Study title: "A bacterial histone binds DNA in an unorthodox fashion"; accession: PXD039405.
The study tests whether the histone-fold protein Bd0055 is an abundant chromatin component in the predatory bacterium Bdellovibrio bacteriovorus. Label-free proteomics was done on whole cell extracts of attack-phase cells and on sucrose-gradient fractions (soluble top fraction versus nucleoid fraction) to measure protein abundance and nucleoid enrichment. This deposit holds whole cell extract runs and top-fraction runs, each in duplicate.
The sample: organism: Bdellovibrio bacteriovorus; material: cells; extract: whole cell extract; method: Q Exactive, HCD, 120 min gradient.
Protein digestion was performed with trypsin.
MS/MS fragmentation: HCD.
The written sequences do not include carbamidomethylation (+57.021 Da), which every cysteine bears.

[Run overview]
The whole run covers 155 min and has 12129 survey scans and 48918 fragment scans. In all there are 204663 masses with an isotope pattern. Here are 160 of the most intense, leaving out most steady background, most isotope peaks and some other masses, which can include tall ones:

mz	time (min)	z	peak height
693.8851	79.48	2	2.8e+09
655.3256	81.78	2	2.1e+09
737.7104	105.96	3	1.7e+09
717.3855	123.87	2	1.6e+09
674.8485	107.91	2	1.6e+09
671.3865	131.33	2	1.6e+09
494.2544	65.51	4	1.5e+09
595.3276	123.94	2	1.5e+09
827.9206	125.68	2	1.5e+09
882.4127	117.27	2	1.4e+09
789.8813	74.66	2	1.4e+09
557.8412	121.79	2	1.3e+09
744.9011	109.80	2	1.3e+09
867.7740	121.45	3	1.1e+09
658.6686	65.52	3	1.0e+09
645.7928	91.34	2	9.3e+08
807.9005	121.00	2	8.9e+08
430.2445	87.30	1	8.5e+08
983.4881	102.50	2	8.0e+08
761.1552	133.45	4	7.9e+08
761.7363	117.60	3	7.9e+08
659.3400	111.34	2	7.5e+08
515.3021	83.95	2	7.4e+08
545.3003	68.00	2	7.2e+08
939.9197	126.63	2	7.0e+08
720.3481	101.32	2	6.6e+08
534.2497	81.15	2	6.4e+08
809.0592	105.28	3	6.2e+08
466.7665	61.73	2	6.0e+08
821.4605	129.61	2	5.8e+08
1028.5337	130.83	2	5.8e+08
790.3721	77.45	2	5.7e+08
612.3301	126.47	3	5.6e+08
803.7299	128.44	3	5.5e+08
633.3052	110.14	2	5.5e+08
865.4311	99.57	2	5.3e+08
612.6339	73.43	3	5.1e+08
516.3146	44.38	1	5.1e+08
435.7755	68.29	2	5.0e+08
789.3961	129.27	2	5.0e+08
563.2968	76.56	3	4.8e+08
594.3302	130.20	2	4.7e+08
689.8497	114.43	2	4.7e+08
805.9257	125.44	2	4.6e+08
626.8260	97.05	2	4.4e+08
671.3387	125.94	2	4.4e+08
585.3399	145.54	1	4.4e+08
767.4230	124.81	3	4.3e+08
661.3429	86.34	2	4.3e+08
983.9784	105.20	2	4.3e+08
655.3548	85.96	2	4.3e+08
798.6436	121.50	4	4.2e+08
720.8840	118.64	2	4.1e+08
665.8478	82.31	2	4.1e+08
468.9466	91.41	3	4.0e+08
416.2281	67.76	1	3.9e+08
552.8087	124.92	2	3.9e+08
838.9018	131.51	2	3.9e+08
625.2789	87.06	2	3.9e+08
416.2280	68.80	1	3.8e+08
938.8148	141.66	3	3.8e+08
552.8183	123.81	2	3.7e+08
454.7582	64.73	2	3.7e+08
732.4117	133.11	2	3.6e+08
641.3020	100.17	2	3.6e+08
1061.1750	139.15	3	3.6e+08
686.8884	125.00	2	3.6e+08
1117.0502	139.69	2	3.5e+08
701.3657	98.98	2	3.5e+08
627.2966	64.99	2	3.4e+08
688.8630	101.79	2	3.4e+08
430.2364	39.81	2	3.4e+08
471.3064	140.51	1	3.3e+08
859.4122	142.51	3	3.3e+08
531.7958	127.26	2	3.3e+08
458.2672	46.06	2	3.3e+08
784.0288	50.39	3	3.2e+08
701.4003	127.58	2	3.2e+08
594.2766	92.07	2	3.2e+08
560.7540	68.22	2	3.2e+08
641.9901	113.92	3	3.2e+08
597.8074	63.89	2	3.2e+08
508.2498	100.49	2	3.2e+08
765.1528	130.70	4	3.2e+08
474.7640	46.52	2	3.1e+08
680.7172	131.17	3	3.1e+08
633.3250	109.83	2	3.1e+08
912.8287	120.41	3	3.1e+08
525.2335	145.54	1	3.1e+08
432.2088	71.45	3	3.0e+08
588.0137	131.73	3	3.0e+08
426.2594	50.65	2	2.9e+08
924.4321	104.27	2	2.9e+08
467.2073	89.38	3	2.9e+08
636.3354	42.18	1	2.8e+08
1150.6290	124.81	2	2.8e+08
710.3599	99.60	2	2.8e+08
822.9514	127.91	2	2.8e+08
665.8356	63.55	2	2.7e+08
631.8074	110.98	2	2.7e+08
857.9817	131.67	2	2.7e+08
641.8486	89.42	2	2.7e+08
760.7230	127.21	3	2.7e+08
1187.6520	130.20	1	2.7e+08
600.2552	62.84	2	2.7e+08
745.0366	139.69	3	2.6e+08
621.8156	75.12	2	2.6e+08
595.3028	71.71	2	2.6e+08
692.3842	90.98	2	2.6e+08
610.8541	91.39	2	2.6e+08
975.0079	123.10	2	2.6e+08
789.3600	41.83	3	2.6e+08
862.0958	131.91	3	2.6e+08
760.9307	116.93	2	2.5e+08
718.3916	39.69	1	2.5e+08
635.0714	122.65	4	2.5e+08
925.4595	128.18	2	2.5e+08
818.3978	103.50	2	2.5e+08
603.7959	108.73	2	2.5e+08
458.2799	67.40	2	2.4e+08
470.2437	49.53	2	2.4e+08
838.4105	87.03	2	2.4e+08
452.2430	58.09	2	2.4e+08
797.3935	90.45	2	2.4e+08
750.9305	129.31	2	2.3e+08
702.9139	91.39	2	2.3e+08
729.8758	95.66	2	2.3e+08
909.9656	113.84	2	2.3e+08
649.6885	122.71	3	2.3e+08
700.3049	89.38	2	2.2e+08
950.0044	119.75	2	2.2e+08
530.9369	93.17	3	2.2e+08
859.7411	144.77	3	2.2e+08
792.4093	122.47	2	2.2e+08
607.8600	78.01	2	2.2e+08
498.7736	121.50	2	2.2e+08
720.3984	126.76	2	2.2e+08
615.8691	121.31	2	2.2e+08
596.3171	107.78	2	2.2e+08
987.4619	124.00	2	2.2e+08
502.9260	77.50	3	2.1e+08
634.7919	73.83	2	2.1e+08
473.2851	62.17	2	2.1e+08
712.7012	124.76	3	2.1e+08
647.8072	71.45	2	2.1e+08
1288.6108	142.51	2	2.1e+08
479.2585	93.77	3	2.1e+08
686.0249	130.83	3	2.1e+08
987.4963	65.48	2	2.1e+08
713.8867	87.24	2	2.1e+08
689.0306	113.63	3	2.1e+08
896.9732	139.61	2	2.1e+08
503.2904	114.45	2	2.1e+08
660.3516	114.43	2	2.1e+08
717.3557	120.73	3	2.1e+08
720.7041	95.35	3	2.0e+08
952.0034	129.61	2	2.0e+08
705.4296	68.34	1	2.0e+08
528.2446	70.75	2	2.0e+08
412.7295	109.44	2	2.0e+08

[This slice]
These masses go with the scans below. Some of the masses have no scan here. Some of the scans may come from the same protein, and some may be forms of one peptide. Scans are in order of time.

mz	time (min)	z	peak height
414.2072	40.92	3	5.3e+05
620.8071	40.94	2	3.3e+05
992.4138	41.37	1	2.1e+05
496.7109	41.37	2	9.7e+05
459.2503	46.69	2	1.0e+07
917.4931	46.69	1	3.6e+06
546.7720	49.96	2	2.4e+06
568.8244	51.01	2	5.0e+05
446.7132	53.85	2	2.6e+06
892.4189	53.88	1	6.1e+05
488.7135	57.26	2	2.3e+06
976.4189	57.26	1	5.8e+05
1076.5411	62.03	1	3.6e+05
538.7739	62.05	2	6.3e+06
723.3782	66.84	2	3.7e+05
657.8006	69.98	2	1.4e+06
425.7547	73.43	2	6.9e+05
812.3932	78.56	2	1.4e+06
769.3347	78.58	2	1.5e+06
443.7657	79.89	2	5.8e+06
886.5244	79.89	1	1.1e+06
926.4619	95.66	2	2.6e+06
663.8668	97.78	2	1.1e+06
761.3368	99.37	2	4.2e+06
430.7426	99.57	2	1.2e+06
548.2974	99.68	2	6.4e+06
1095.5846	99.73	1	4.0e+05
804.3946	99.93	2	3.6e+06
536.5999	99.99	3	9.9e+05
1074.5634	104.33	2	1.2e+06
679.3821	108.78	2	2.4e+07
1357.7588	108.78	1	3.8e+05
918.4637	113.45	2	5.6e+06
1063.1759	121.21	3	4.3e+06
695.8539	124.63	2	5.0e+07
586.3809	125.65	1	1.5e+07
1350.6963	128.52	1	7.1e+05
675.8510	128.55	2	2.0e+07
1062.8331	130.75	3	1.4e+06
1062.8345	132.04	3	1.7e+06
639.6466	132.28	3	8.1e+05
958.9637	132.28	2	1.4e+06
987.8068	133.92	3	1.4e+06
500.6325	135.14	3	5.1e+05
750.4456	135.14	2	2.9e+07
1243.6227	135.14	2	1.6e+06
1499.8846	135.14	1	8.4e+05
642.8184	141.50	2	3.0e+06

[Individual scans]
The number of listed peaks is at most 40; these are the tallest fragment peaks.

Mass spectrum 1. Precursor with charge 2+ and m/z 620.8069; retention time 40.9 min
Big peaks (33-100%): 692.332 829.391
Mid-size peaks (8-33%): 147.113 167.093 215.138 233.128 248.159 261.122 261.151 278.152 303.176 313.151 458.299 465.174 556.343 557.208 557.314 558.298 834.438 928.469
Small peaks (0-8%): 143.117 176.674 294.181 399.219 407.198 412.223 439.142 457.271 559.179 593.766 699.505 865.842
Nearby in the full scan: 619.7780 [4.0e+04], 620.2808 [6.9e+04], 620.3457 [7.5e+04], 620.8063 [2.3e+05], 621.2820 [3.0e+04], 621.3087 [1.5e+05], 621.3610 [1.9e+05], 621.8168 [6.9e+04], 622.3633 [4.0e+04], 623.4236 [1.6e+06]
Candidate: SPQVHPYEAGR (0.90)
From: TsaA-like domain-containing protein (Bd1731, Q6MMA5)
Peak labels: 233.13 -> int. PY-CO; 261.12 -> int. PY; 303.18 -> y3; 313.15 -> b3; 412.22 -> b4; 692.33 -> y6; 829.39 -> y7; 928.47 -> y8

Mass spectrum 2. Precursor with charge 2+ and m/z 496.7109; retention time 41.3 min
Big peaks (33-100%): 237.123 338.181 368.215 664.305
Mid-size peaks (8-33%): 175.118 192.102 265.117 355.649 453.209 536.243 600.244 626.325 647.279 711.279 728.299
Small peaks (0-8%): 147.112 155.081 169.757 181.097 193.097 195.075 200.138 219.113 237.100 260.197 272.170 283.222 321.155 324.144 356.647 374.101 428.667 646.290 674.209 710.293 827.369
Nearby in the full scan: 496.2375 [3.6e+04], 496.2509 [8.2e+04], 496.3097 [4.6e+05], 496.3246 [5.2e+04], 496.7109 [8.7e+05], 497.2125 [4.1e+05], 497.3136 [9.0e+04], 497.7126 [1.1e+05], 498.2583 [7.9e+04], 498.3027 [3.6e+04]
Candidate: TYQM[Oxidation]DYR (0.99)
From: Delta-aminolevulinic acid dehydratase (hemB, Q6MHU2)
Peak labels: 175.12 -> y1; 237.12 -> a2; 265.12 -> b2; 321.16 -> y2-NH3; 338.18 -> y2; 355.65 -> y5-H2O(2+); 453.21 -> y3; 536.24 -> y4-CH4SO; 600.24 -> y4; 664.31 -> y5-CH4SO; 710.29 -> y5-H2O; 711.28 -> y5-NH3; 728.30 -> y5; 827.37 -> y6-CH4SO

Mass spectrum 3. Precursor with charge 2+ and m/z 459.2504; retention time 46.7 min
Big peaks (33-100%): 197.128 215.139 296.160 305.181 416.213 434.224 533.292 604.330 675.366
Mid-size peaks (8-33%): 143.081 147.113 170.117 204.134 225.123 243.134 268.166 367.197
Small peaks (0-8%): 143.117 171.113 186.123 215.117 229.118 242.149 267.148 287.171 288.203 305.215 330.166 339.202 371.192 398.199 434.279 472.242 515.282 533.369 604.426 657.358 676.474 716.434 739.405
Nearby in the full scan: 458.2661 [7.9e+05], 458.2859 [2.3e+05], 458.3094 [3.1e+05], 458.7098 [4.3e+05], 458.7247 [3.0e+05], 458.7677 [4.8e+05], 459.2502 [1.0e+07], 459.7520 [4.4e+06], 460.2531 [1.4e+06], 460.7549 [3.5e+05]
Candidate: EIAAVETGK (0.99)
From: Glycine dehydrogenase (decarboxylating) (gcvP, Q6MPZ6)
Peak labels: 143.08 -> int. AA; 143.12 -> int. AV-CO; 147.11 -> y1; 171.11 -> int. AV; 186.12 -> y2-H2O; 204.13 -> y2; 215.14 -> a2; 225.12 -> b2-H2O; 229.12 -> int. VE; 242.15 -> int. AAV; 243.13 -> b2; 267.15 -> y5(2+); 287.17 -> y3-H2O; 296.16 -> b3-H2O; 305.18 -> y3; 330.17 -> int. VET; 367.20 -> b4-H2O; 371.19 -> int. AAVE; 416.21 -> y4-H2O; 434.22 -> y4; 515.28 -> y5-H2O; 533.29 -> y5; 604.33 -> y6; 657.36 -> y7-H2O; 675.37 -> y7

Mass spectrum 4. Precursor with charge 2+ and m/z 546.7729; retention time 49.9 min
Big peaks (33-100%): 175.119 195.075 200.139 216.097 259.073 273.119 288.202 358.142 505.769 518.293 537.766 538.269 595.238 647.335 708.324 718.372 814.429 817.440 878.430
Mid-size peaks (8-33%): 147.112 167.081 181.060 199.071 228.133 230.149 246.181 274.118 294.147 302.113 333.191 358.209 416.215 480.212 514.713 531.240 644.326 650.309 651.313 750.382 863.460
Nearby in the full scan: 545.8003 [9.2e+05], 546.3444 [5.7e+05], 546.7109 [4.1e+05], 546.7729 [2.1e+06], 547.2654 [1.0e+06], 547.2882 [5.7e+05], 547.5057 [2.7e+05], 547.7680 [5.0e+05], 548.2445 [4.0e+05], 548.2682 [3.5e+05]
Candidate: QM[Oxidation]VAETELR (0.99)
From: Delta-aminolevulinic acid dehydratase (hemB, Q6MHU2)
Peak labels: 175.12 -> y1; 259.07 -> b2-NH3; 288.20 -> y2; 358.14 -> b3-NH3; 518.29 -> y4; 537.77 -> p-H2O(2+); 538.27 -> p-H2O(2+)+i; 647.34 -> y5; 718.37 -> y6; 817.44 -> y7

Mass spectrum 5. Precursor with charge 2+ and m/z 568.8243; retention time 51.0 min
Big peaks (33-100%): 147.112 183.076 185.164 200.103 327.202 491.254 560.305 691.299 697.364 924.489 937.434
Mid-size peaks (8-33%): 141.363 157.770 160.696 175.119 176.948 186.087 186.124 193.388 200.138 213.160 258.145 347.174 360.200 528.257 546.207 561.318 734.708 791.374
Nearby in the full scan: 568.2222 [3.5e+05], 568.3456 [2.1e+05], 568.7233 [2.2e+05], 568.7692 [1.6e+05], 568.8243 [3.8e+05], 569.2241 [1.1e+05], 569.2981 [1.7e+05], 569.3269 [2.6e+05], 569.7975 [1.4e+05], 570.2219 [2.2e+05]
Candidate: LVNLHGVEQK (0.99)
From: ABC-type organic solvent resistance transport system ATP-binding protein (Bd3806, Q6MGW3)
Peak labels: 147.11 -> y1; 185.16 -> a2; 213.16 -> b2; 258.15 -> y2-NH3; 327.20 -> b3; 560.31 -> y5; 697.36 -> y6; 924.49 -> y8
Another precursor seems to contribute: AQFVTDDQGR, charge 2, m/z 568.77; its peaks: 175.12 -> y1; 200.10 -> b2; 347.17 -> b3; 360.20 -> y3; 691.30 -> y6; 937.43 -> y8

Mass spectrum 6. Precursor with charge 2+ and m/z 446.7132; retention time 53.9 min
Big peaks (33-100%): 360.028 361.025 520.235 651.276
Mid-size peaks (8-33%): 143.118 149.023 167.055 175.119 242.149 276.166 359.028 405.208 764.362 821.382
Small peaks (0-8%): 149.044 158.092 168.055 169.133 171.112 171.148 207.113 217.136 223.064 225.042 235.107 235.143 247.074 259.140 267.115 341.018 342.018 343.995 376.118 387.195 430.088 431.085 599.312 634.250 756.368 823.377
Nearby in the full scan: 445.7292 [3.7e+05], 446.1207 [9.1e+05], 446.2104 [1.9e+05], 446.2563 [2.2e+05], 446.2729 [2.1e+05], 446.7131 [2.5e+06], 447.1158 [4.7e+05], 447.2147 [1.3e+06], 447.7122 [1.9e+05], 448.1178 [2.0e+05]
Candidate: AGIMDETR (0.99)
From: Delta-aminolevulinic acid dehydratase (hemB, Q6MHU2)
Peak labels: 143.12 -> int. GI-CO; 158.09 -> y1-NH3; 171.11 -> int. GI; 175.12 -> y1; 242.15 -> b3; 247.07 -> int. MD; 259.14 -> y2-NH3; 276.17 -> y2; 376.12 -> int. MDE; 387.20 -> y3-H2O; 405.21 -> y3; 520.24 -> y4; 634.25 -> y5-NH3; 651.28 -> y5; 764.36 -> y6; 821.38 -> y7

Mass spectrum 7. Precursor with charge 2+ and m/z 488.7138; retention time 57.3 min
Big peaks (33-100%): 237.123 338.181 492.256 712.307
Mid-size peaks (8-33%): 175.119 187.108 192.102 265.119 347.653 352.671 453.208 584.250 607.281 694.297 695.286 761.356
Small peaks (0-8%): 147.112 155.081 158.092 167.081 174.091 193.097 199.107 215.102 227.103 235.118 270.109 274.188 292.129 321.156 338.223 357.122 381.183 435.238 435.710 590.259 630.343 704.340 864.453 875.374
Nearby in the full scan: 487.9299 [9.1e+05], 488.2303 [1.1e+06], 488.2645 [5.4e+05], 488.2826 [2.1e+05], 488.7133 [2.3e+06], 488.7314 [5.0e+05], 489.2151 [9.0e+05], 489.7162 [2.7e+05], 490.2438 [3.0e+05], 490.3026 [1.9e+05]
Against scan 2, this peptide measures about 15.99 Da lighter. Recurring here: that scan's b2, y1, y2 and y3. Moved by the same mass: that scan's y4 to 584.25, y5 to 712.31.
Candidate: TYQMDYR (0.99)
From: Delta-aminolevulinic acid dehydratase (hemB, Q6MHU2)
Peak labels: 158.09 -> y1-NH3; 175.12 -> y1; 237.12 -> a2; 265.12 -> b2; 292.13 -> int. YQ; 321.16 -> y2-NH3; 338.18 -> y2; 347.65 -> y5-H2O(2+); 453.21 -> y3; 584.25 -> y4; 694.30 -> y5-H2O; 695.29 -> y5-NH3; 712.31 -> y5; 875.37 -> y6

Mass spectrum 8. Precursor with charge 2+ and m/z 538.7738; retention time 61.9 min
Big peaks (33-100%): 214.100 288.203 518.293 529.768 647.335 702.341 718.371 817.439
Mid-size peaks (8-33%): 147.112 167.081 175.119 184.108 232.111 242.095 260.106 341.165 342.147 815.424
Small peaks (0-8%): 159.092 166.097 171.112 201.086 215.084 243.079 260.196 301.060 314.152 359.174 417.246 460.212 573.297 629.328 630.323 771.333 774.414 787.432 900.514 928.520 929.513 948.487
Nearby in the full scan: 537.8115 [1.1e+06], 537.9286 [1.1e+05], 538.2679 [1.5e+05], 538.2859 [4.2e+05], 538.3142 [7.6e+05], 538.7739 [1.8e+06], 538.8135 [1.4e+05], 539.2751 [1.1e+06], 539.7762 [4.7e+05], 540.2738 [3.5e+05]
Relative to scan 4, the neutral mass is about 16.00 Da lighter. Shared peaks include that scan's y1, y2, y4, y5, y6 and y7.
Candidate: QMVAETELR (0.99)
From: Delta-aminolevulinic acid dehydratase (hemB, Q6MHU2)
Peak labels: 171.11 -> int. VA; 175.12 -> y1; 201.09 -> int. AE; 232.11 -> a2; 242.10 -> b2-H2O; 243.08 -> b2-NH3; 260.11 -> b2; 288.20 -> y2; 341.17 -> b3-H2O; 342.15 -> b3-NH3; 359.17 -> b3; 417.25 -> y3; 518.29 -> y4; 529.77 -> p-H2O(2+); 629.33 -> y5-H2O; 647.34 -> y5; 718.37 -> y6; 771.33 -> b7-H2O; 817.44 -> y7; 948.49 -> y8

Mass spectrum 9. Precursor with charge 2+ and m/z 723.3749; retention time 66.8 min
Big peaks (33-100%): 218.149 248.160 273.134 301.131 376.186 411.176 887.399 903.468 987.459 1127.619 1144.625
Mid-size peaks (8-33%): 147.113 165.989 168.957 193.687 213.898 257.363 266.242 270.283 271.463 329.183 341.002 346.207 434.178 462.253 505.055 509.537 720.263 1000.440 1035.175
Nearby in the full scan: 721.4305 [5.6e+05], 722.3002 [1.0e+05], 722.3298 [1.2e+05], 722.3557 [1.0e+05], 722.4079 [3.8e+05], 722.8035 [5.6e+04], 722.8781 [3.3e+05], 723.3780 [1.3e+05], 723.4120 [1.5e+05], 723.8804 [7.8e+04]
Candidate: HYQLSEEVIQAK at M+1 (0.99)
From: ABC-type organic solvent resistance transport system ATP-binding protein (Bd3806, Q6MGW3)
Peak labels: 147.11 -> y1; 218.15 -> y2; 273.13 -> a2; 301.13 -> b2; 329.18 -> y3-NH3; 346.21 -> y3; 411.18 -> b3-H2O; 887.40 -> b7; 903.47 -> y8; 1144.63 -> y10

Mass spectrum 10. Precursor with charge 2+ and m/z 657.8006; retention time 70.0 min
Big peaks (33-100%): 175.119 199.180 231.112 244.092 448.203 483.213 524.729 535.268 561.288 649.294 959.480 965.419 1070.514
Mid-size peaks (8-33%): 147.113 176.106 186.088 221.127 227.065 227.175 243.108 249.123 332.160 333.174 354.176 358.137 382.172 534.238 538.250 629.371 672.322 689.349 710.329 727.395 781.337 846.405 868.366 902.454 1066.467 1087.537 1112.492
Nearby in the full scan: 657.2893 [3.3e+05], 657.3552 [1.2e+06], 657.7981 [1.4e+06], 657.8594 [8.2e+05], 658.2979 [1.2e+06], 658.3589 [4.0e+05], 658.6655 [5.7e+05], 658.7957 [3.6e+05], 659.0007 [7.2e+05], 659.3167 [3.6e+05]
Candidate: FTTPSNEEFDK (0.90)
From: Methylase (Bd3687, Q6MH69)
Peak labels: 147.11 -> y1; 221.13 -> a2; 231.11 -> b2-H2O; 249.12 -> b2; 332.16 -> b3-H2O; 483.21 -> y8(2+); 524.73 -> y9-H2O(2+); 538.25 -> y4; 781.34 -> y6; 868.37 -> y7; 965.42 -> y8; 1066.47 -> y9

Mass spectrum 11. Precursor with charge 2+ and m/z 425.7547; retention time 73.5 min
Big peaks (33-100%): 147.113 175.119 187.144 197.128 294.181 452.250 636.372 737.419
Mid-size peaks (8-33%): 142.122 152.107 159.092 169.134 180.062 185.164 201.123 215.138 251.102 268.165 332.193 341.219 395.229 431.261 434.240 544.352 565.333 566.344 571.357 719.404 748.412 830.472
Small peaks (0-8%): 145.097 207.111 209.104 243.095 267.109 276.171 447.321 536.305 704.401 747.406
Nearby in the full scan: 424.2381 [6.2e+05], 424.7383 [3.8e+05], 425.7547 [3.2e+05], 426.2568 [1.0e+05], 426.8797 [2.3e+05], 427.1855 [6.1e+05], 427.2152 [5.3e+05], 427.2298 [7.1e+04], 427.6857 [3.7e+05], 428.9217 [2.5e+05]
Candidate: LTAIGTFK (0.99)
From: TsaA-like domain-containing protein (Bd1731, Q6MMA5)
Peak labels: 147.11 -> y1; 187.14 -> a2; 197.13 -> b2-H2O; 215.14 -> b2; 268.17 -> b3-H2O; 276.17 -> y2-H2O; 294.18 -> y2; 395.23 -> y3; 434.24 -> y4-H2O; 452.25 -> y4; 565.33 -> y5; 636.37 -> y6; 704.40 -> b7; 719.40 -> y7-H2O; 737.42 -> y7

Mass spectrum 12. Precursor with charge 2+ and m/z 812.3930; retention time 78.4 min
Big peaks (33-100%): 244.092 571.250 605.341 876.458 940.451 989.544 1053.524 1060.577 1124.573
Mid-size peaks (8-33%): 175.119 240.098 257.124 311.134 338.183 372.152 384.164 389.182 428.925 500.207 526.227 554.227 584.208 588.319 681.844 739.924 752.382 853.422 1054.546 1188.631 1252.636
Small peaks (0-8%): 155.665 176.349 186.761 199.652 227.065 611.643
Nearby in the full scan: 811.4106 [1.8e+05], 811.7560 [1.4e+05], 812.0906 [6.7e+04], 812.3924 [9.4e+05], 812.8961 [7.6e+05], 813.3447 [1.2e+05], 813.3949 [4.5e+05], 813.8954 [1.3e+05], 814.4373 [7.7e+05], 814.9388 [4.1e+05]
Candidate: DQQQAISTM[Oxidation]PGIYR (0.99)
From: Delta-aminolevulinic acid dehydratase (hemB, Q6MHU2)
Peak labels: 175.12 -> y1; 227.07 -> b2-NH3; 244.09 -> b2; 257.12 -> int. QQ; 338.18 -> y2; 372.15 -> b3; 500.21 -> b4; 554.23 -> b5-NH3; 571.25 -> b5; 588.32 -> y5-NH3; 605.34 -> y5; 681.84 -> y12-H2O(2+); 752.38 -> y6; 853.42 -> y7; 876.46 -> y8-CH4SO; 940.45 -> y8; 989.54 -> y9-CH4SO; 1053.52 -> y9; 1060.58 -> y10-CH4SO; 1124.57 -> y10; 1188.63 -> y11-CH4SO; 1252.64 -> y11

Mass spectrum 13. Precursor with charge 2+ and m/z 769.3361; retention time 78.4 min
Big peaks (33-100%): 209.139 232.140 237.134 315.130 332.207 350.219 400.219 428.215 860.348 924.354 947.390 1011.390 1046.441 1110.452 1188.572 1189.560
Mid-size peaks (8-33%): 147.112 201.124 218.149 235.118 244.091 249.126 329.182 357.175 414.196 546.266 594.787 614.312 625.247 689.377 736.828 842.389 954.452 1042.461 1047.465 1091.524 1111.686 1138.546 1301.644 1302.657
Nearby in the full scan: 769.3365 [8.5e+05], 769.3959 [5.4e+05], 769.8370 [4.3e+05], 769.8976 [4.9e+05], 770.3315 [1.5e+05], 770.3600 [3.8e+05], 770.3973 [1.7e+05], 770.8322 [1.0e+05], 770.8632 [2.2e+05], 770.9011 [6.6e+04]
Candidate: AGADIVSPSDM[Oxidation]MDGR (0.45); alternatively AGADIVSPSDMM[Oxidation]DGR (0.45)
The doubt is over which residue is modified.
From: Delta-aminolevulinic acid dehydratase (hemB, Q6MHU2)
Peak labels under the best match: 232.14 -> y2; 244.09 -> int. GAD; 315.13 -> b4; 357.18 -> int. GADI; 400.22 -> a5; 428.22 -> b5; 614.31 -> b7; 625.25 -> y5; 924.35 -> y8; 947.39 -> y9-CH4SO; 1011.39 -> y9; 1042.46 -> b11-H2O; 1110.45 -> y10

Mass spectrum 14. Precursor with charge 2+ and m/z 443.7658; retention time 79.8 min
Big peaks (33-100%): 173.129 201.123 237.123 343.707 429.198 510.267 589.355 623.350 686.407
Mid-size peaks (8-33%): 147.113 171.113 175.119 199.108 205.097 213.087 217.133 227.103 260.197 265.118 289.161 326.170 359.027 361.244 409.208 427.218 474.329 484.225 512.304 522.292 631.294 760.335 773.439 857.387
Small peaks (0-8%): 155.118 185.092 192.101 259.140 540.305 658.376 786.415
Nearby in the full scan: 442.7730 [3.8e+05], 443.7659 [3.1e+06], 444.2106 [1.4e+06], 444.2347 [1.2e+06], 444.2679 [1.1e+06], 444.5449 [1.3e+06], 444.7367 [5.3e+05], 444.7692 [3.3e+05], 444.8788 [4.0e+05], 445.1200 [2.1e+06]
Candidate: LSPDLTLK (0.99)
From: Delta-aminolevulinic acid dehydratase (hemB, Q6MHU2)
Peak labels: 147.11 -> y1; 173.13 -> a2; 201.12 -> b2; 260.20 -> y2; 326.17 -> int. PDL; 343.71 -> y6(2+); 361.24 -> y3; 427.22 -> int. PDLT; 474.33 -> y4; 540.31 -> int. PDLTL; 589.36 -> y5; 686.41 -> y6; 773.44 -> y7

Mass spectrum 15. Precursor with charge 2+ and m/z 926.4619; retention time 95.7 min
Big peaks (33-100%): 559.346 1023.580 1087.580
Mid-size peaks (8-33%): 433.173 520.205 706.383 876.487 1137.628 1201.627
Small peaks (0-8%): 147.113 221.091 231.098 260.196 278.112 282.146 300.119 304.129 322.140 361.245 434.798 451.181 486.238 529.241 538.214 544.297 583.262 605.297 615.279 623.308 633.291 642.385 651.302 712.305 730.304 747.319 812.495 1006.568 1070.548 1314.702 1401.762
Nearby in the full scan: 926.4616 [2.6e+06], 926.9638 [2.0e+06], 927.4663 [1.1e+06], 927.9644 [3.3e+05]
Candidate: YGTESLNPNGLM[Oxidation]PTTLK (0.99)
From: Delta-aminolevulinic acid dehydratase (hemB, Q6MHU2)
Peak labels: 147.11 -> y1; 221.09 -> b2; 231.10 -> int. TE; 260.20 -> y2; 304.13 -> b3-H2O; 322.14 -> b3; 361.25 -> y3; 433.17 -> b4-H2O; 451.18 -> b4; 520.21 -> b5-H2O; 529.24 -> int. PNGLM[Oxidation]; 538.21 -> b5; 544.30 -> y10(2+); 559.35 -> y5; 623.31 -> a6; 633.29 -> b6-H2O; 642.39 -> y6-CH4SO; 651.30 -> b6; 706.38 -> y6; 747.32 -> b7-H2O; 876.49 -> y8; 1023.58 -> y10-CH4SO; 1070.55 -> y10-NH3; 1087.58 -> y10; 1137.63 -> y11-CH4SO; 1201.63 -> y11; 1314.70 -> y12; 1401.76 -> y13

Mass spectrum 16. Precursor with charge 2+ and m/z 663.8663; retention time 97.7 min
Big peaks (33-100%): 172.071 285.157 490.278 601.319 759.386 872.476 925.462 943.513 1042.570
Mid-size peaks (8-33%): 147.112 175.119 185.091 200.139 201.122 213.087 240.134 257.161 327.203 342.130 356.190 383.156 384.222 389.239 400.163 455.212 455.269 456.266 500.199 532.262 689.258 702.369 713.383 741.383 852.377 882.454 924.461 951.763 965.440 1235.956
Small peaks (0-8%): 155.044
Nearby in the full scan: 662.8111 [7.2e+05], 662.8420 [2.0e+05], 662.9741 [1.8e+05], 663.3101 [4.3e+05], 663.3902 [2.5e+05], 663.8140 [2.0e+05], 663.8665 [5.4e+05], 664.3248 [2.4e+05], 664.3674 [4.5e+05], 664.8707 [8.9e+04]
Candidate: GNIVALGTPDELK (0.99)
From: ABC-type organic solvent resistance transport system ATP-binding protein (Bd3806, Q6MGW3)
Peak labels: 147.11 -> y1; 155.04 -> b2-NH3; 172.07 -> b2; 185.09 -> int. PD-CO; 213.09 -> int. PD; 257.16 -> a3; 285.16 -> b3; 327.20 -> int. NIV; 342.13 -> int. PDE; 384.22 -> b4; 389.24 -> y3; 455.21 -> int. PDEL; 455.27 -> b5; 601.32 -> y5; 702.37 -> y6; 741.38 -> y7-H2O; 759.39 -> y7; 872.48 -> y8; 943.51 -> y9; 1042.57 -> y10

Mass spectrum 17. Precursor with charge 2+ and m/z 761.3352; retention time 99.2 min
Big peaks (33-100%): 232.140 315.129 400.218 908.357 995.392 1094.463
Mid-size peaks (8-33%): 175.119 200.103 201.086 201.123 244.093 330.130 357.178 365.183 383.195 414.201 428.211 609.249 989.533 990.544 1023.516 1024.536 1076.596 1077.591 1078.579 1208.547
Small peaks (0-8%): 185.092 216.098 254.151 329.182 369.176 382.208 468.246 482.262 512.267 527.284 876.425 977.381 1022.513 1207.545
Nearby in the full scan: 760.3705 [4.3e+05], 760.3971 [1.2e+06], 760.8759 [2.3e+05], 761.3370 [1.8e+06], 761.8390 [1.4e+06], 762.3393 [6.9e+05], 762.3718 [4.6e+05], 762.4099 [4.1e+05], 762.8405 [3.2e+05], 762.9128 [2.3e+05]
Candidate: AGADIVSPSDMMDGR (0.99)
From: Delta-aminolevulinic acid dehydratase (hemB, Q6MHU2)
Peak labels: 175.12 -> y1; 185.09 -> int. SP; 200.10 -> b3; 232.14 -> y2; 244.09 -> int. GAD; 315.13 -> b4; 357.18 -> int. GADI; 400.22 -> a5; 428.21 -> b5; 527.28 -> b6; 609.25 -> y5; 908.36 -> y8; 977.38 -> y9-H2O; 995.39 -> y9; 1094.46 -> y10; 1207.55 -> y11

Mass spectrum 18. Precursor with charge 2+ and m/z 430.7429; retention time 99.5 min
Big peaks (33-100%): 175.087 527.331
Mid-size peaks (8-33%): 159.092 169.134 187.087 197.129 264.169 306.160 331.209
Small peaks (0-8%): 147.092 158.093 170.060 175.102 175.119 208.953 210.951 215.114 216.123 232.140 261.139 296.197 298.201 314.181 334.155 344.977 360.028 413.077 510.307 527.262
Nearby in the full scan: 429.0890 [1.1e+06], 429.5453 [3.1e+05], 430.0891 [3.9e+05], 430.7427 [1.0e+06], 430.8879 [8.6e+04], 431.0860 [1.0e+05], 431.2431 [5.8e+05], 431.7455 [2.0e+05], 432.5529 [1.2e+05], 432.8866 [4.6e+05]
Candidate: FWPVVGR (0.95)
From: Glycine dehydrogenase (decarboxylating) (gcvP, Q6MPZ6)
Peak labels: 158.09 -> y1-NH3; 159.09 -> immonium W; 169.13 -> int. PV-CO; 175.12 -> y1; 197.13 -> int. PV; 215.11 -> y2-NH3; 232.14 -> y2; 264.17 -> y5(2+); 296.20 -> int. PVV; 306.16 -> a2; 314.18 -> y3-NH3; 331.21 -> y3; 334.16 -> b2; 510.31 -> y5-NH3; 527.33 -> y5

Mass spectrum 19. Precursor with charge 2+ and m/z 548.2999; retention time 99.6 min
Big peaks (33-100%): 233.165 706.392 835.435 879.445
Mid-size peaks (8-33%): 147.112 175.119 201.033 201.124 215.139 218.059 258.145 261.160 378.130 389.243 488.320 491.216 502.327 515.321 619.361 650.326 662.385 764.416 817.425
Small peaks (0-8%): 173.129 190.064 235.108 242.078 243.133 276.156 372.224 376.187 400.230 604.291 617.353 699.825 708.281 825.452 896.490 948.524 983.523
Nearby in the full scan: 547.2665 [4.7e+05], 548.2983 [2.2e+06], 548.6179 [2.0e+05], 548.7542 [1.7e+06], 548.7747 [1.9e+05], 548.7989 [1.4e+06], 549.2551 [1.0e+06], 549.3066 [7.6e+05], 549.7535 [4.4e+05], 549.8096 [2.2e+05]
Candidate: FIESMVTIR (0.99)
From: Glycine dehydrogenase (decarboxylating) (gcvP, Q6MPZ6)
Peak labels: 173.13 -> int. VT-CO; 175.12 -> y1; 201.12 -> int. VT; 215.14 -> int. TI; 233.17 -> a2; 243.13 -> int. IE; 261.16 -> b2; 372.22 -> y3-NH3; 488.32 -> y4; 619.36 -> y5; 706.39 -> y6; 817.43 -> y7-H2O; 835.44 -> y7; 948.52 -> y8

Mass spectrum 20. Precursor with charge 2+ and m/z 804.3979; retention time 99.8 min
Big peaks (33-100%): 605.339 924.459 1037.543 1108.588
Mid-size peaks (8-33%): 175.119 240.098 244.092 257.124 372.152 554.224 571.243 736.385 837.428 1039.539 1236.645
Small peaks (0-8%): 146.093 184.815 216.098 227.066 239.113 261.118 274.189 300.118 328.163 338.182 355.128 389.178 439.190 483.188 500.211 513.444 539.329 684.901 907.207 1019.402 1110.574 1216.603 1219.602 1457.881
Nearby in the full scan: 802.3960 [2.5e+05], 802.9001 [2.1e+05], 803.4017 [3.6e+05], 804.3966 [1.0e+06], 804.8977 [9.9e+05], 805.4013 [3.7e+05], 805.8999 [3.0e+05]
Compared with scan 12, this peptide measures about 15.99 Da lighter. The peaks in common include scan 12's b2, b3, b4, b5, y1, y2 and y5. Shifted by that mass: that scan's y6 to 736.39, y7 to 837.43, y8 to 924.46, y9 to 1037.54, y10 to 1108.59.
Candidate: DQQQAISTMPGIYR (0.99)
From: Delta-aminolevulinic acid dehydratase (hemB, Q6MHU2)
Peak labels: 175.12 -> y1; 216.10 -> a2; 227.07 -> b2-NH3; 244.09 -> b2; 257.12 -> int. QQ; 328.16 -> int. QQA; 338.18 -> y2; 355.13 -> b3-NH3; 372.15 -> b3; 483.19 -> b4-NH3; 500.21 -> b4; 554.22 -> b5-NH3; 571.24 -> b5; 605.34 -> y5; 736.39 -> y6; 837.43 -> y7; 924.46 -> y8; 1037.54 -> y9; 1108.59 -> y10; 1219.60 -> y11-NH3; 1236.65 -> y11

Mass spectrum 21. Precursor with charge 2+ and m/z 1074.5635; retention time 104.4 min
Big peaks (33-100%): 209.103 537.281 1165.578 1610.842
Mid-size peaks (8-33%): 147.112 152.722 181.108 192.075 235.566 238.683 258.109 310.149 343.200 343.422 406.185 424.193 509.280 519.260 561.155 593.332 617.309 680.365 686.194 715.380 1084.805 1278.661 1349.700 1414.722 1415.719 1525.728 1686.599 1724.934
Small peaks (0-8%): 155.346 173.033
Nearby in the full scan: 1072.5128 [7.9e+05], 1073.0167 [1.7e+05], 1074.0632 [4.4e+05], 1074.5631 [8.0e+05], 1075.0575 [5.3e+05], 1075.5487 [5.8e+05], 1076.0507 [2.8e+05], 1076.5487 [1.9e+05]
Candidate: AHTNLPVAAYNVSGEYSLIK at M+1 (0.90)
From: Delta-aminolevulinic acid dehydratase (hemB, Q6MHU2)
Peak labels: 147.11 -> y1; 181.11 -> a2; 209.10 -> b2; 310.15 -> b3; 406.19 -> b4-H2O; 424.19 -> b4; 509.28 -> a5; 519.26 -> b5-H2O; 537.28 -> b5; 617.31 -> b6-NH3; 715.38 -> b7-H2O; 1414.72 -> y13; 1415.72 -> y13+i; 1610.84 -> y15

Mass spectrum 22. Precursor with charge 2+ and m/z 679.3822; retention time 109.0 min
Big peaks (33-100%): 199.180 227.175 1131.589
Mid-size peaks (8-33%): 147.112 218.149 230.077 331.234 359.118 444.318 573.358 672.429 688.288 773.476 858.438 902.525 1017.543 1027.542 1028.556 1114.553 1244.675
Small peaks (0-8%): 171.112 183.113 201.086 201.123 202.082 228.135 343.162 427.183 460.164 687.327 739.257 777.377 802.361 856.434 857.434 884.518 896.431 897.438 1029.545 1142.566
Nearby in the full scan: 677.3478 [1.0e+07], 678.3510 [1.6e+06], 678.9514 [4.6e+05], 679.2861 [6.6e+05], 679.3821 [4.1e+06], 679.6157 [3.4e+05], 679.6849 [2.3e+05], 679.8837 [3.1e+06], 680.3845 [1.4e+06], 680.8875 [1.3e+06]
Candidate: ILNDETVELLAK (0.85); alternatively IINDETVEILAK (0.10)
The I/L forms fit the peaks equally well.
From: Delta-aminolevulinic acid dehydratase (hemB, Q6MHU2)
Peak labels under the best match: 147.11 -> y1; 199.18 -> a2; 201.12 -> y2-NH3; 202.08 -> int. ND-CO; 218.15 -> y2; 227.18 -> b2; 228.14 -> int. LN; 230.08 -> int. ND; 331.23 -> y3; 343.16 -> int. LND; 359.12 -> int. NDE; 444.32 -> y4; 460.16 -> int. NDET; 573.36 -> y5; 672.43 -> y6; 773.48 -> y7; 884.52 -> y8-H2O; 896.43 -> b8-H2O; 897.44 -> b8-H2O+i; 902.53 -> y8; 1017.54 -> y9; 1027.54 -> b9; 1114.55 -> y10-NH3; 1131.59 -> y10; 1244.68 -> y11

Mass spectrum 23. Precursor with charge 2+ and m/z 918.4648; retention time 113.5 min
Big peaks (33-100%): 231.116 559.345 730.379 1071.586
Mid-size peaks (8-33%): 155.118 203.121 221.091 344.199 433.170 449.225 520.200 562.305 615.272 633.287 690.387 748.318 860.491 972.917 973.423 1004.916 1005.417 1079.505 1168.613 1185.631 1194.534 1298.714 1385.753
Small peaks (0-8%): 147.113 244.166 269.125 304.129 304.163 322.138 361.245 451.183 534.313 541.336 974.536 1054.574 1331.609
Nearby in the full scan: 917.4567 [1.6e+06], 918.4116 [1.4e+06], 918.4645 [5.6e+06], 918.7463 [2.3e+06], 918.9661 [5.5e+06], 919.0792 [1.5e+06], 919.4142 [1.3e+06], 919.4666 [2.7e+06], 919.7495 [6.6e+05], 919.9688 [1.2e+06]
Relative to scan 15, this peptide measures about 15.99 Da lighter. Recurring here: scan 15's b2, b3, b4, y1, y3 and y5. Moved by the same mass: that scan's y6 to 690.39, y8 to 860.49, y10 to 1071.59, y11 to 1185.63, y12 to 1298.71.
Candidate: YGTESLNPNGLMPTTLK (0.99)
From: Delta-aminolevulinic acid dehydratase (hemB, Q6MHU2)
Peak labels: 147.11 -> y1; 221.09 -> b2; 269.13 -> int. PNG; 304.13 -> b3-H2O; 322.14 -> b3; 361.25 -> y3; 433.17 -> b4-H2O; 451.18 -> b4; 520.20 -> b5-H2O; 541.34 -> y5-H2O; 559.35 -> y5; 633.29 -> b6-H2O; 690.39 -> y6; 748.32 -> b7-NH3; 860.49 -> y8; 974.54 -> y9; 1071.59 -> y10; 1168.61 -> y11-NH3; 1185.63 -> y11; 1298.71 -> y12; 1385.75 -> y13

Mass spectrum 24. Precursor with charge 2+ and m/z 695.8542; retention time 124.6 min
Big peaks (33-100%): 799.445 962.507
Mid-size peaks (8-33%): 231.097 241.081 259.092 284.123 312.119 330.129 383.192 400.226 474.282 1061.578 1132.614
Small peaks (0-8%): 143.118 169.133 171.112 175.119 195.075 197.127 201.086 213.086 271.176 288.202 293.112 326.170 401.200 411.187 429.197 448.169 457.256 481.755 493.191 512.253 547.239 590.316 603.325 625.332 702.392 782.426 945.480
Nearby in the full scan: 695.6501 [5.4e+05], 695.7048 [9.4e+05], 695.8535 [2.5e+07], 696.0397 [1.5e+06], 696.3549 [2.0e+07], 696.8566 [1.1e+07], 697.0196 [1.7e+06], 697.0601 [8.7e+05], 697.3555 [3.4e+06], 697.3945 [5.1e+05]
Candidate: EEAVYPVEWLR (0.99)
From: Glycine dehydrogenase (decarboxylating) (gcvP, Q6MPZ6)
Peak labels: 143.12 -> int. AV-CO; 169.13 -> int. PV-CO; 171.11 -> int. AV; 175.12 -> y1; 197.13 -> int. PV; 201.09 -> int. EA; 231.10 -> a2; 241.08 -> b2-H2O; 259.09 -> b2; 271.18 -> y2-NH3; 288.20 -> y2; 312.12 -> b3-H2O; 326.17 -> int. PVE; 330.13 -> b3; 400.23 -> y6(2+); 401.20 -> a4; 411.19 -> b4-H2O; 429.20 -> b4; 457.26 -> y3-NH3; 474.28 -> y3; 481.76 -> y7(2+); 512.25 -> int. PVEW; 603.33 -> y4; 625.33 -> int. PVEWL; 702.39 -> y5; 799.45 -> y6; 945.48 -> y7-NH3; 962.51 -> y7; 1061.58 -> y8; 1132.61 -> y9

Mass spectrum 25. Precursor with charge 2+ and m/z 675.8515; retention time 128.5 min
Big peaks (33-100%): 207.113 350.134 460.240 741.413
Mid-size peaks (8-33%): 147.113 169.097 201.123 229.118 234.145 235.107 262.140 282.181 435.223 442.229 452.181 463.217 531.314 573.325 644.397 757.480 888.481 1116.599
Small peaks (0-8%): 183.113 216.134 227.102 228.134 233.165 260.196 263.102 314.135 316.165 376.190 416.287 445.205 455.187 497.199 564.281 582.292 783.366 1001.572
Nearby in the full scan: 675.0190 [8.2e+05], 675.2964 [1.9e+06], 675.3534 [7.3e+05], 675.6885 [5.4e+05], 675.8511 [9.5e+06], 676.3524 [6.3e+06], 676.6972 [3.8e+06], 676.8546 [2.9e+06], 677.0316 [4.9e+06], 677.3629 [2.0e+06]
Candidate: SFDLFPALPESK (0.99)
From: Delta-aminolevulinic acid dehydratase (hemB, Q6MHU2)
Peak labels: 147.11 -> y1; 169.10 -> int. PA; 201.12 -> int. DL-CO; 207.11 -> a2; 216.13 -> y2-H2O; 227.10 -> int. PE; 229.12 -> int. DL; 234.15 -> y2; 235.11 -> b2; 263.10 -> int. FD; 282.18 -> int. PAL; 314.14 -> int. PES; 316.17 -> int. FPA; 350.13 -> b3; 435.22 -> a4; 442.23 -> y4-H2O; 445.21 -> b4-H2O; 460.24 -> y4; 463.22 -> b4; 573.33 -> y5; 741.41 -> y7; 888.48 -> y8; 1001.57 -> y9; 1116.60 -> y10

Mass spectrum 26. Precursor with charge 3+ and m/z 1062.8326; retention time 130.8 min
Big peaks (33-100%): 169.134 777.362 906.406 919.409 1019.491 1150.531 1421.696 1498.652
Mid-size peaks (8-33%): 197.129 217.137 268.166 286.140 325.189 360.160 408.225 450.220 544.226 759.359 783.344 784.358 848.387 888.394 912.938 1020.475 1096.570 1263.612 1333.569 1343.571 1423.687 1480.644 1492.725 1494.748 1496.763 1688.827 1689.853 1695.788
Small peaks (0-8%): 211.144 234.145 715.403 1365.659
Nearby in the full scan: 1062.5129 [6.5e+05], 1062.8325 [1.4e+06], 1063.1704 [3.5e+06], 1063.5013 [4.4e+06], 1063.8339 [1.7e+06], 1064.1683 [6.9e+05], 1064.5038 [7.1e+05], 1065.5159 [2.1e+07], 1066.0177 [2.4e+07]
Candidate: LMDFGFHAPTM[Oxidation]SFPVAGTLMIEPTESESK (0.90)
From: Glycine dehydrogenase (decarboxylating) (gcvP, Q6MPZ6)
Peak labels: 169.13 -> int. PV-CO; 197.13 -> int. PV; 217.14 -> a2; 234.15 -> y2; 268.17 -> int. PVA; 325.19 -> int. PVAG; 360.16 -> b3; 450.22 -> y4; 544.23 -> int. PTESE; 759.36 -> y7-H2O; 777.36 -> y7; 848.39 -> b7; 888.39 -> y8-H2O; 906.41 -> y8; 919.41 -> b8; 1019.49 -> y9; 1150.53 -> y10; 1263.61 -> y11; 1333.57 -> b12-H2O; 1421.70 -> y13; 1480.64 -> b13-H2O; 1492.73 -> y14; 1498.65 -> b13; 1688.83 -> y16

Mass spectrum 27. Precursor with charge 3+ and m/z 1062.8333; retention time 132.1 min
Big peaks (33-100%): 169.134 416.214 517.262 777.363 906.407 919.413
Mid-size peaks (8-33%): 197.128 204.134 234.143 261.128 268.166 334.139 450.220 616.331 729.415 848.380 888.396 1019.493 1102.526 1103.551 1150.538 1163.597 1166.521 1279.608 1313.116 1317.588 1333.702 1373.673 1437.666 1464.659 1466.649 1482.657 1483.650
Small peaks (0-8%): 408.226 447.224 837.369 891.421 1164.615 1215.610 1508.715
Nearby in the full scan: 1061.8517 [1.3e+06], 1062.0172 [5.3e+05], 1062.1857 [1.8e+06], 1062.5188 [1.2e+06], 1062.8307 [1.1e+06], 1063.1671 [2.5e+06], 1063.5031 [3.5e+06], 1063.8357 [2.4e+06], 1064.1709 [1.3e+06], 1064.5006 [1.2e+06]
Same precursor as scan 26. A modification may sit on another residue here, which would move the fragments between the two sites. The peaks in common include that scan's b7, b8, y2, y4, y7, y8 and y9.
Candidate: LMDFGFHAPTMSFPVAGTLM[Oxidation]IEPTESESK (0.90)
From: Glycine dehydrogenase (decarboxylating) (gcvP, Q6MPZ6)
Peak labels: 169.13 -> int. PV-CO; 197.13 -> int. PV; 234.14 -> y2; 261.13 -> int. LM[Oxidation]; 268.17 -> int. PVA; 450.22 -> y4; 777.36 -> y7; 848.38 -> b7; 888.40 -> y8-H2O; 891.42 -> a8; 906.41 -> y8; 919.41 -> b8; 1019.49 -> y9; 1102.53 -> y10-CH4SO; 1166.52 -> y10; 1215.61 -> y11-CH4SO; 1279.61 -> y11; 1317.59 -> b12-H2O; 1373.67 -> y13-CH4SO; 1437.67 -> y13; 1464.66 -> b13-H2O; 1482.66 -> b13; 1483.65 -> b13+i; 1508.72 -> y14

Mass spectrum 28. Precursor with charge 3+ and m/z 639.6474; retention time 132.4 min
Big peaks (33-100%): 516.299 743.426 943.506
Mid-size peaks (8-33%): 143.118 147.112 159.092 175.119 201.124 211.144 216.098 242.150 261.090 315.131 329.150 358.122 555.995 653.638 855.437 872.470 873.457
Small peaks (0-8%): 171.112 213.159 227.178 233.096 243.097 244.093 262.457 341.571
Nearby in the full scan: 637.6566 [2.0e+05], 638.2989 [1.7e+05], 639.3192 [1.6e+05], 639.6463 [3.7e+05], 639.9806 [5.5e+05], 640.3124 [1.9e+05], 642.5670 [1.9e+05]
Candidate: MEWTPTEVAENLPMLR (0.90)
From: Methylase (Bd3687, Q6MH69)
Peak labels: 143.12 -> int. VA-CO; 159.09 -> immonium W; 171.11 -> int. VA; 175.12 -> y1; 211.14 -> int. LP; 216.10 -> int. EN-CO; 233.10 -> a2; 244.09 -> int. EN; 261.09 -> b2; 315.13 -> int. AEN; 516.30 -> y4; 743.43 -> y6; 855.44 -> y7-NH3; 872.47 -> y7; 943.51 -> y8

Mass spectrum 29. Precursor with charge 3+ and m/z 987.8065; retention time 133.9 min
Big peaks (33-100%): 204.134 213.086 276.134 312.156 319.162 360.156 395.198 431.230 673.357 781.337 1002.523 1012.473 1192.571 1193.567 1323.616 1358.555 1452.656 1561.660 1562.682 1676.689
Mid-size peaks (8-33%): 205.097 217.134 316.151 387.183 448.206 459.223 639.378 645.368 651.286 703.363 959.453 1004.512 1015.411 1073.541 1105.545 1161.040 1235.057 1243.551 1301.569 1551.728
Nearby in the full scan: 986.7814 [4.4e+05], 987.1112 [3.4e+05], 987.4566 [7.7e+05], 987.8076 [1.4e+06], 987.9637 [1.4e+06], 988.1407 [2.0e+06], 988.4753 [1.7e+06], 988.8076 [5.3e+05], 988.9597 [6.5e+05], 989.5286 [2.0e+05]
Candidate: FPDVTLITDVALDPYSSDGHDGVVEN[Deamidated]GK (0.90)
From: Delta-aminolevulinic acid dehydratase (hemB, Q6MHU2)
Peak labels: 204.13 -> y2; 213.09 -> int. PD; 217.13 -> a2; 312.16 -> int. PDV; 316.15 -> int. DVT; 319.16 -> y3; 360.16 -> b3; 431.23 -> a4; 448.21 -> y4; 459.22 -> b4; 651.29 -> y13(2+); 673.36 -> b6; 703.36 -> y7; 781.34 -> y15(2+); 1002.52 -> b9; 1012.47 -> y10; 1192.57 -> y23-H2O(2+); 1301.57 -> y13; 1561.66 -> y15; 1676.69 -> y16

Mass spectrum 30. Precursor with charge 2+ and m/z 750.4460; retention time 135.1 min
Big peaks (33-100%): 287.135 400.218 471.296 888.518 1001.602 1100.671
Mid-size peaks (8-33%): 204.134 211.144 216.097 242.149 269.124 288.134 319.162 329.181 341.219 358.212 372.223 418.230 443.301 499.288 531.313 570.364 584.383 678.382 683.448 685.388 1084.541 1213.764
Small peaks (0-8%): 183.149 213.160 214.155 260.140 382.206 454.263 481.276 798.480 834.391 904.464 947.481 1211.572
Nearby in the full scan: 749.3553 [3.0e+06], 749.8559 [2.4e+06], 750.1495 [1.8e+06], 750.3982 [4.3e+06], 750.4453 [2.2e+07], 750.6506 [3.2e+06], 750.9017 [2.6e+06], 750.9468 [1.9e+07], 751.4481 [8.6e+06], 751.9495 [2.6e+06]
Candidate: ASQLVLPLFLVDGK (0.99)
From: Delta-aminolevulinic acid dehydratase (hemB, Q6MHU2)
Peak labels: 183.15 -> int. LP-CO; 204.13 -> y2; 211.14 -> int. LP; 213.16 -> int. LV; 214.16 -> int. QL-CO; 216.10 -> int. SQ; 242.15 -> int. QL; 269.12 -> b3-H2O; 287.14 -> b3; 319.16 -> y3; 329.18 -> int. SQL; 341.22 -> int. QLV; 358.21 -> int. PLF; 372.22 -> a4; 382.21 -> b4-H2O; 400.22 -> b4; 418.23 -> y4; 471.30 -> a5; 481.28 -> b5-H2O; 499.29 -> b5; 531.31 -> y5; 570.36 -> int. PLFLV; 678.38 -> y6; 685.39 -> int. PLFLVD; 888.52 -> y8; 1001.60 -> y9; 1100.67 -> y10; 1213.76 -> y11

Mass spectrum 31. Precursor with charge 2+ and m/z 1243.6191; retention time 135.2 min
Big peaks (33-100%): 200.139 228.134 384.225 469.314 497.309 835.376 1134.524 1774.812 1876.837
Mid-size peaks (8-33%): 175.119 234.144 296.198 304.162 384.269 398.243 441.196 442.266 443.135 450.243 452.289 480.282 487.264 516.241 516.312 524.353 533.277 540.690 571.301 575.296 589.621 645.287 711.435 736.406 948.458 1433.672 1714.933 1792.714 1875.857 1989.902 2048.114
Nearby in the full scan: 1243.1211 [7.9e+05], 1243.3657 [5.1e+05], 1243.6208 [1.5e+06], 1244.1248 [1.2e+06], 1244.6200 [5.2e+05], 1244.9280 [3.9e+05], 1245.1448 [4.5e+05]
Candidate: NIVGLLTPDEGEIWIDEEEVSK at M+1 (0.90)
From: ABC-type organic solvent resistance transport system ATP-binding protein (Bd3806, Q6MGW3)
Peak labels: 200.14 -> a2; 228.13 -> b2; 234.14 -> y2; 384.23 -> b4; 469.31 -> a5; 480.28 -> b5-NH3; 497.31 -> b5; 711.44 -> b7; 835.38 -> y7; 948.46 -> y8; 1134.52 -> y9; 1433.67 -> y12; 1774.81 -> y15; 1875.86 -> y16

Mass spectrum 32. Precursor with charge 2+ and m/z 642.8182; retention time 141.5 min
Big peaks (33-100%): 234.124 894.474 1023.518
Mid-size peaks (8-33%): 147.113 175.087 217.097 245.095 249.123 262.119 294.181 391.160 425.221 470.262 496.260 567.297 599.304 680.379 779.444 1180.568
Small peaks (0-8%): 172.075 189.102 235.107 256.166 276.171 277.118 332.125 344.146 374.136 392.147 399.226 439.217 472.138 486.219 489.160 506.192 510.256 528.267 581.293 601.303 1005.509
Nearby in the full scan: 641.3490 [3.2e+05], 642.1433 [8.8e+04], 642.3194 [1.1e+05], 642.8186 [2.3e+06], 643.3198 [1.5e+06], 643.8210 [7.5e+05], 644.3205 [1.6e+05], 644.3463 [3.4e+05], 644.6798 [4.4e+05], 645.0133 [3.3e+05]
Candidate: NFEDVLAAMFK (0.99)
From: Methylase (Bd3687, Q6MH69)
Peak labels: 147.11 -> y1; 234.12 -> a2; 245.10 -> b2-NH3; 249.12 -> int. FE-CO; 256.17 -> int. LAA; 262.12 -> b2; 276.17 -> y2-H2O; 277.12 -> int. FE; 294.18 -> y2; 344.15 -> int. EDV; 374.14 -> b3-NH3; 391.16 -> b3; 392.15 -> int. FED; 399.23 -> int. DVLA; 425.22 -> y3; 489.16 -> b4-NH3; 496.26 -> y4; 506.19 -> b4; 567.30 -> y5; 680.38 -> y6; 779.44 -> y7; 894.47 -> y8; 1005.51 -> y9-H2O; 1023.52 -> y9

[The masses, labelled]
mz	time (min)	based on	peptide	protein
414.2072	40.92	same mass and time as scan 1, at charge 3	SPQVHPYEAGR	TsaA-like domain-containing protein (Q6MMA5)
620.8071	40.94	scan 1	SPQVHPYEAGR	TsaA-like domain-containing protein (Q6MMA5)
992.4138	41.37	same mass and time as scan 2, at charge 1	TYQM[Oxidation]DYR	hemB
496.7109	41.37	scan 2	TYQM[Oxidation]DYR	hemB
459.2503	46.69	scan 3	EIAAVETGK	gcvP
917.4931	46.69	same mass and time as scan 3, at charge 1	EIAAVETGK	gcvP
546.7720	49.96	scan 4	QM[Oxidation]VAETELR	hemB
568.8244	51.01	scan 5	LVNLHGVEQK	ABC-type organic solvent resistance transport system ATP-binding protein (Q6MGW3)
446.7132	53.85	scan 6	AGIMDETR	hemB
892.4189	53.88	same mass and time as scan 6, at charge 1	AGIMDETR	hemB
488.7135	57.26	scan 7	TYQMDYR	hemB
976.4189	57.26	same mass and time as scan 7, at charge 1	TYQMDYR	hemB
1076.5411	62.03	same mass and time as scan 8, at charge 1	QMVAETELR	hemB
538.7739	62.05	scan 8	QMVAETELR	hemB
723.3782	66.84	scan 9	HYQLSEEVIQAK at M+1	ABC-type organic solvent resistance transport system ATP-binding protein (Q6MGW3)
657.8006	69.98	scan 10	FTTPSNEEFDK	Methylase (Q6MH69)
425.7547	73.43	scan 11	LTAIGTFK	TsaA-like domain-containing protein (Q6MMA5)
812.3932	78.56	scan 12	DQQQAISTM[Oxidation]PGIYR	hemB
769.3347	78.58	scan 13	AGADIVSPSDM[Oxidation]MDGR (site uncertain)	hemB
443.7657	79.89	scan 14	LSPDLTLK	hemB
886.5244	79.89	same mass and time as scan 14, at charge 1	LSPDLTLK	hemB
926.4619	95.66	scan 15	YGTESLNPNGLM[Oxidation]PTTLK	hemB
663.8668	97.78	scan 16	GNIVALGTPDELK	ABC-type organic solvent resistance transport system ATP-binding protein (Q6MGW3)
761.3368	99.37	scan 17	AGADIVSPSDMMDGR	hemB
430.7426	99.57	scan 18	FWPVVGR	gcvP
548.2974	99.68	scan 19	FIESMVTIR	gcvP
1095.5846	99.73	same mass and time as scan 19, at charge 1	FIESMVTIR	gcvP
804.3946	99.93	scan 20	DQQQAISTMPGIYR	hemB
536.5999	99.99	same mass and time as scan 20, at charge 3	DQQQAISTMPGIYR	hemB
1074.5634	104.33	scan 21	AHTNLPVAAYNVSGEYSLIK at M+1	hemB
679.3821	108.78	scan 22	ILNDETVELLAK	hemB
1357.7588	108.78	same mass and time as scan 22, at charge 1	ILNDETVELLAK	hemB
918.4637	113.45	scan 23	YGTESLNPNGLMPTTLK	hemB
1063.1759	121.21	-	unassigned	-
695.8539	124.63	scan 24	EEAVYPVEWLR	gcvP
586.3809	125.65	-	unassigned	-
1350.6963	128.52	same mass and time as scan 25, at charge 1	SFDLFPALPESK	hemB
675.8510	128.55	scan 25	SFDLFPALPESK	hemB
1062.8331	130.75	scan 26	LMDFGFHAPTM[Oxidation]SFPVAGTLMIEPTESESK	gcvP
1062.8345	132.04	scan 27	LMDFGFHAPTMSFPVAGTLM[Oxidation]IEPTESESK	gcvP
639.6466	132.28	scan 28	MEWTPTEVAENLPMLR	Methylase (Q6MH69)
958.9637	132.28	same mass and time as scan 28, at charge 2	MEWTPTEVAENLPMLR	Methylase (Q6MH69)
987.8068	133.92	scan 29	FPDVTLITDVALDPYSSDGHDGVVEN[Deamidated]GK	hemB
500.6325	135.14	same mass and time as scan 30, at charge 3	ASQLVLPLFLVDGK	hemB
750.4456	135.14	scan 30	ASQLVLPLFLVDGK	hemB
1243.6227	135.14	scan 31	NIVGLLTPDEGEIWIDEEEVSK at M+1	ABC-type organic solvent resistance transport system ATP-binding protein (Q6MGW3)
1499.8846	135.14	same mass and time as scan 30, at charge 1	ASQLVLPLFLVDGK	hemB
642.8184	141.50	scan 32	NFEDVLAAMFK	Methylase (Q6MH69)

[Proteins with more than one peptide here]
- Scans 1 and 11: 2 peptides of TsaA-like domain-containing protein (Bd1731, Q6MMA5). These scans cover residues 7-25 of its 258 residues.
- Scans 2, 4, 6, 7, 8, 12, 13, 14, 15, 17, 20, 21, 22, 23, 25, 29 and 30: 12 peptides of Delta-aminolevulinic acid dehydratase (hemB, Q6MHU2). These scans cover residues 30-74, 86-97, 101-117, 123-162, 170-184, 232-238, 275-294 and 299-306 of its 340 residues.
- Scans 3, 18, 19, 24, 26 and 27: 5 peptides of Glycine dehydrogenase (decarboxylating) (gcvP, Q6MPZ6). These scans cover residues 834-862, 868-876, 878-886, 916-926 and 930-936 of its 958 residues.
- Scans 5, 9, 16 and 31: 4 peptides of ABC-type organic solvent resistance transport system ATP-binding protein (Bd3806, Q6MGW3). These scans cover residues 46-67, 106-117, 124-133 and 214-226 of its 243 residues.
- Scans 10, 28 and 32: 3 peptides of Methylase (Bd3687, Q6MH69). These scans cover residues 52-67, 142-152 and 165-175 of its 204 residues.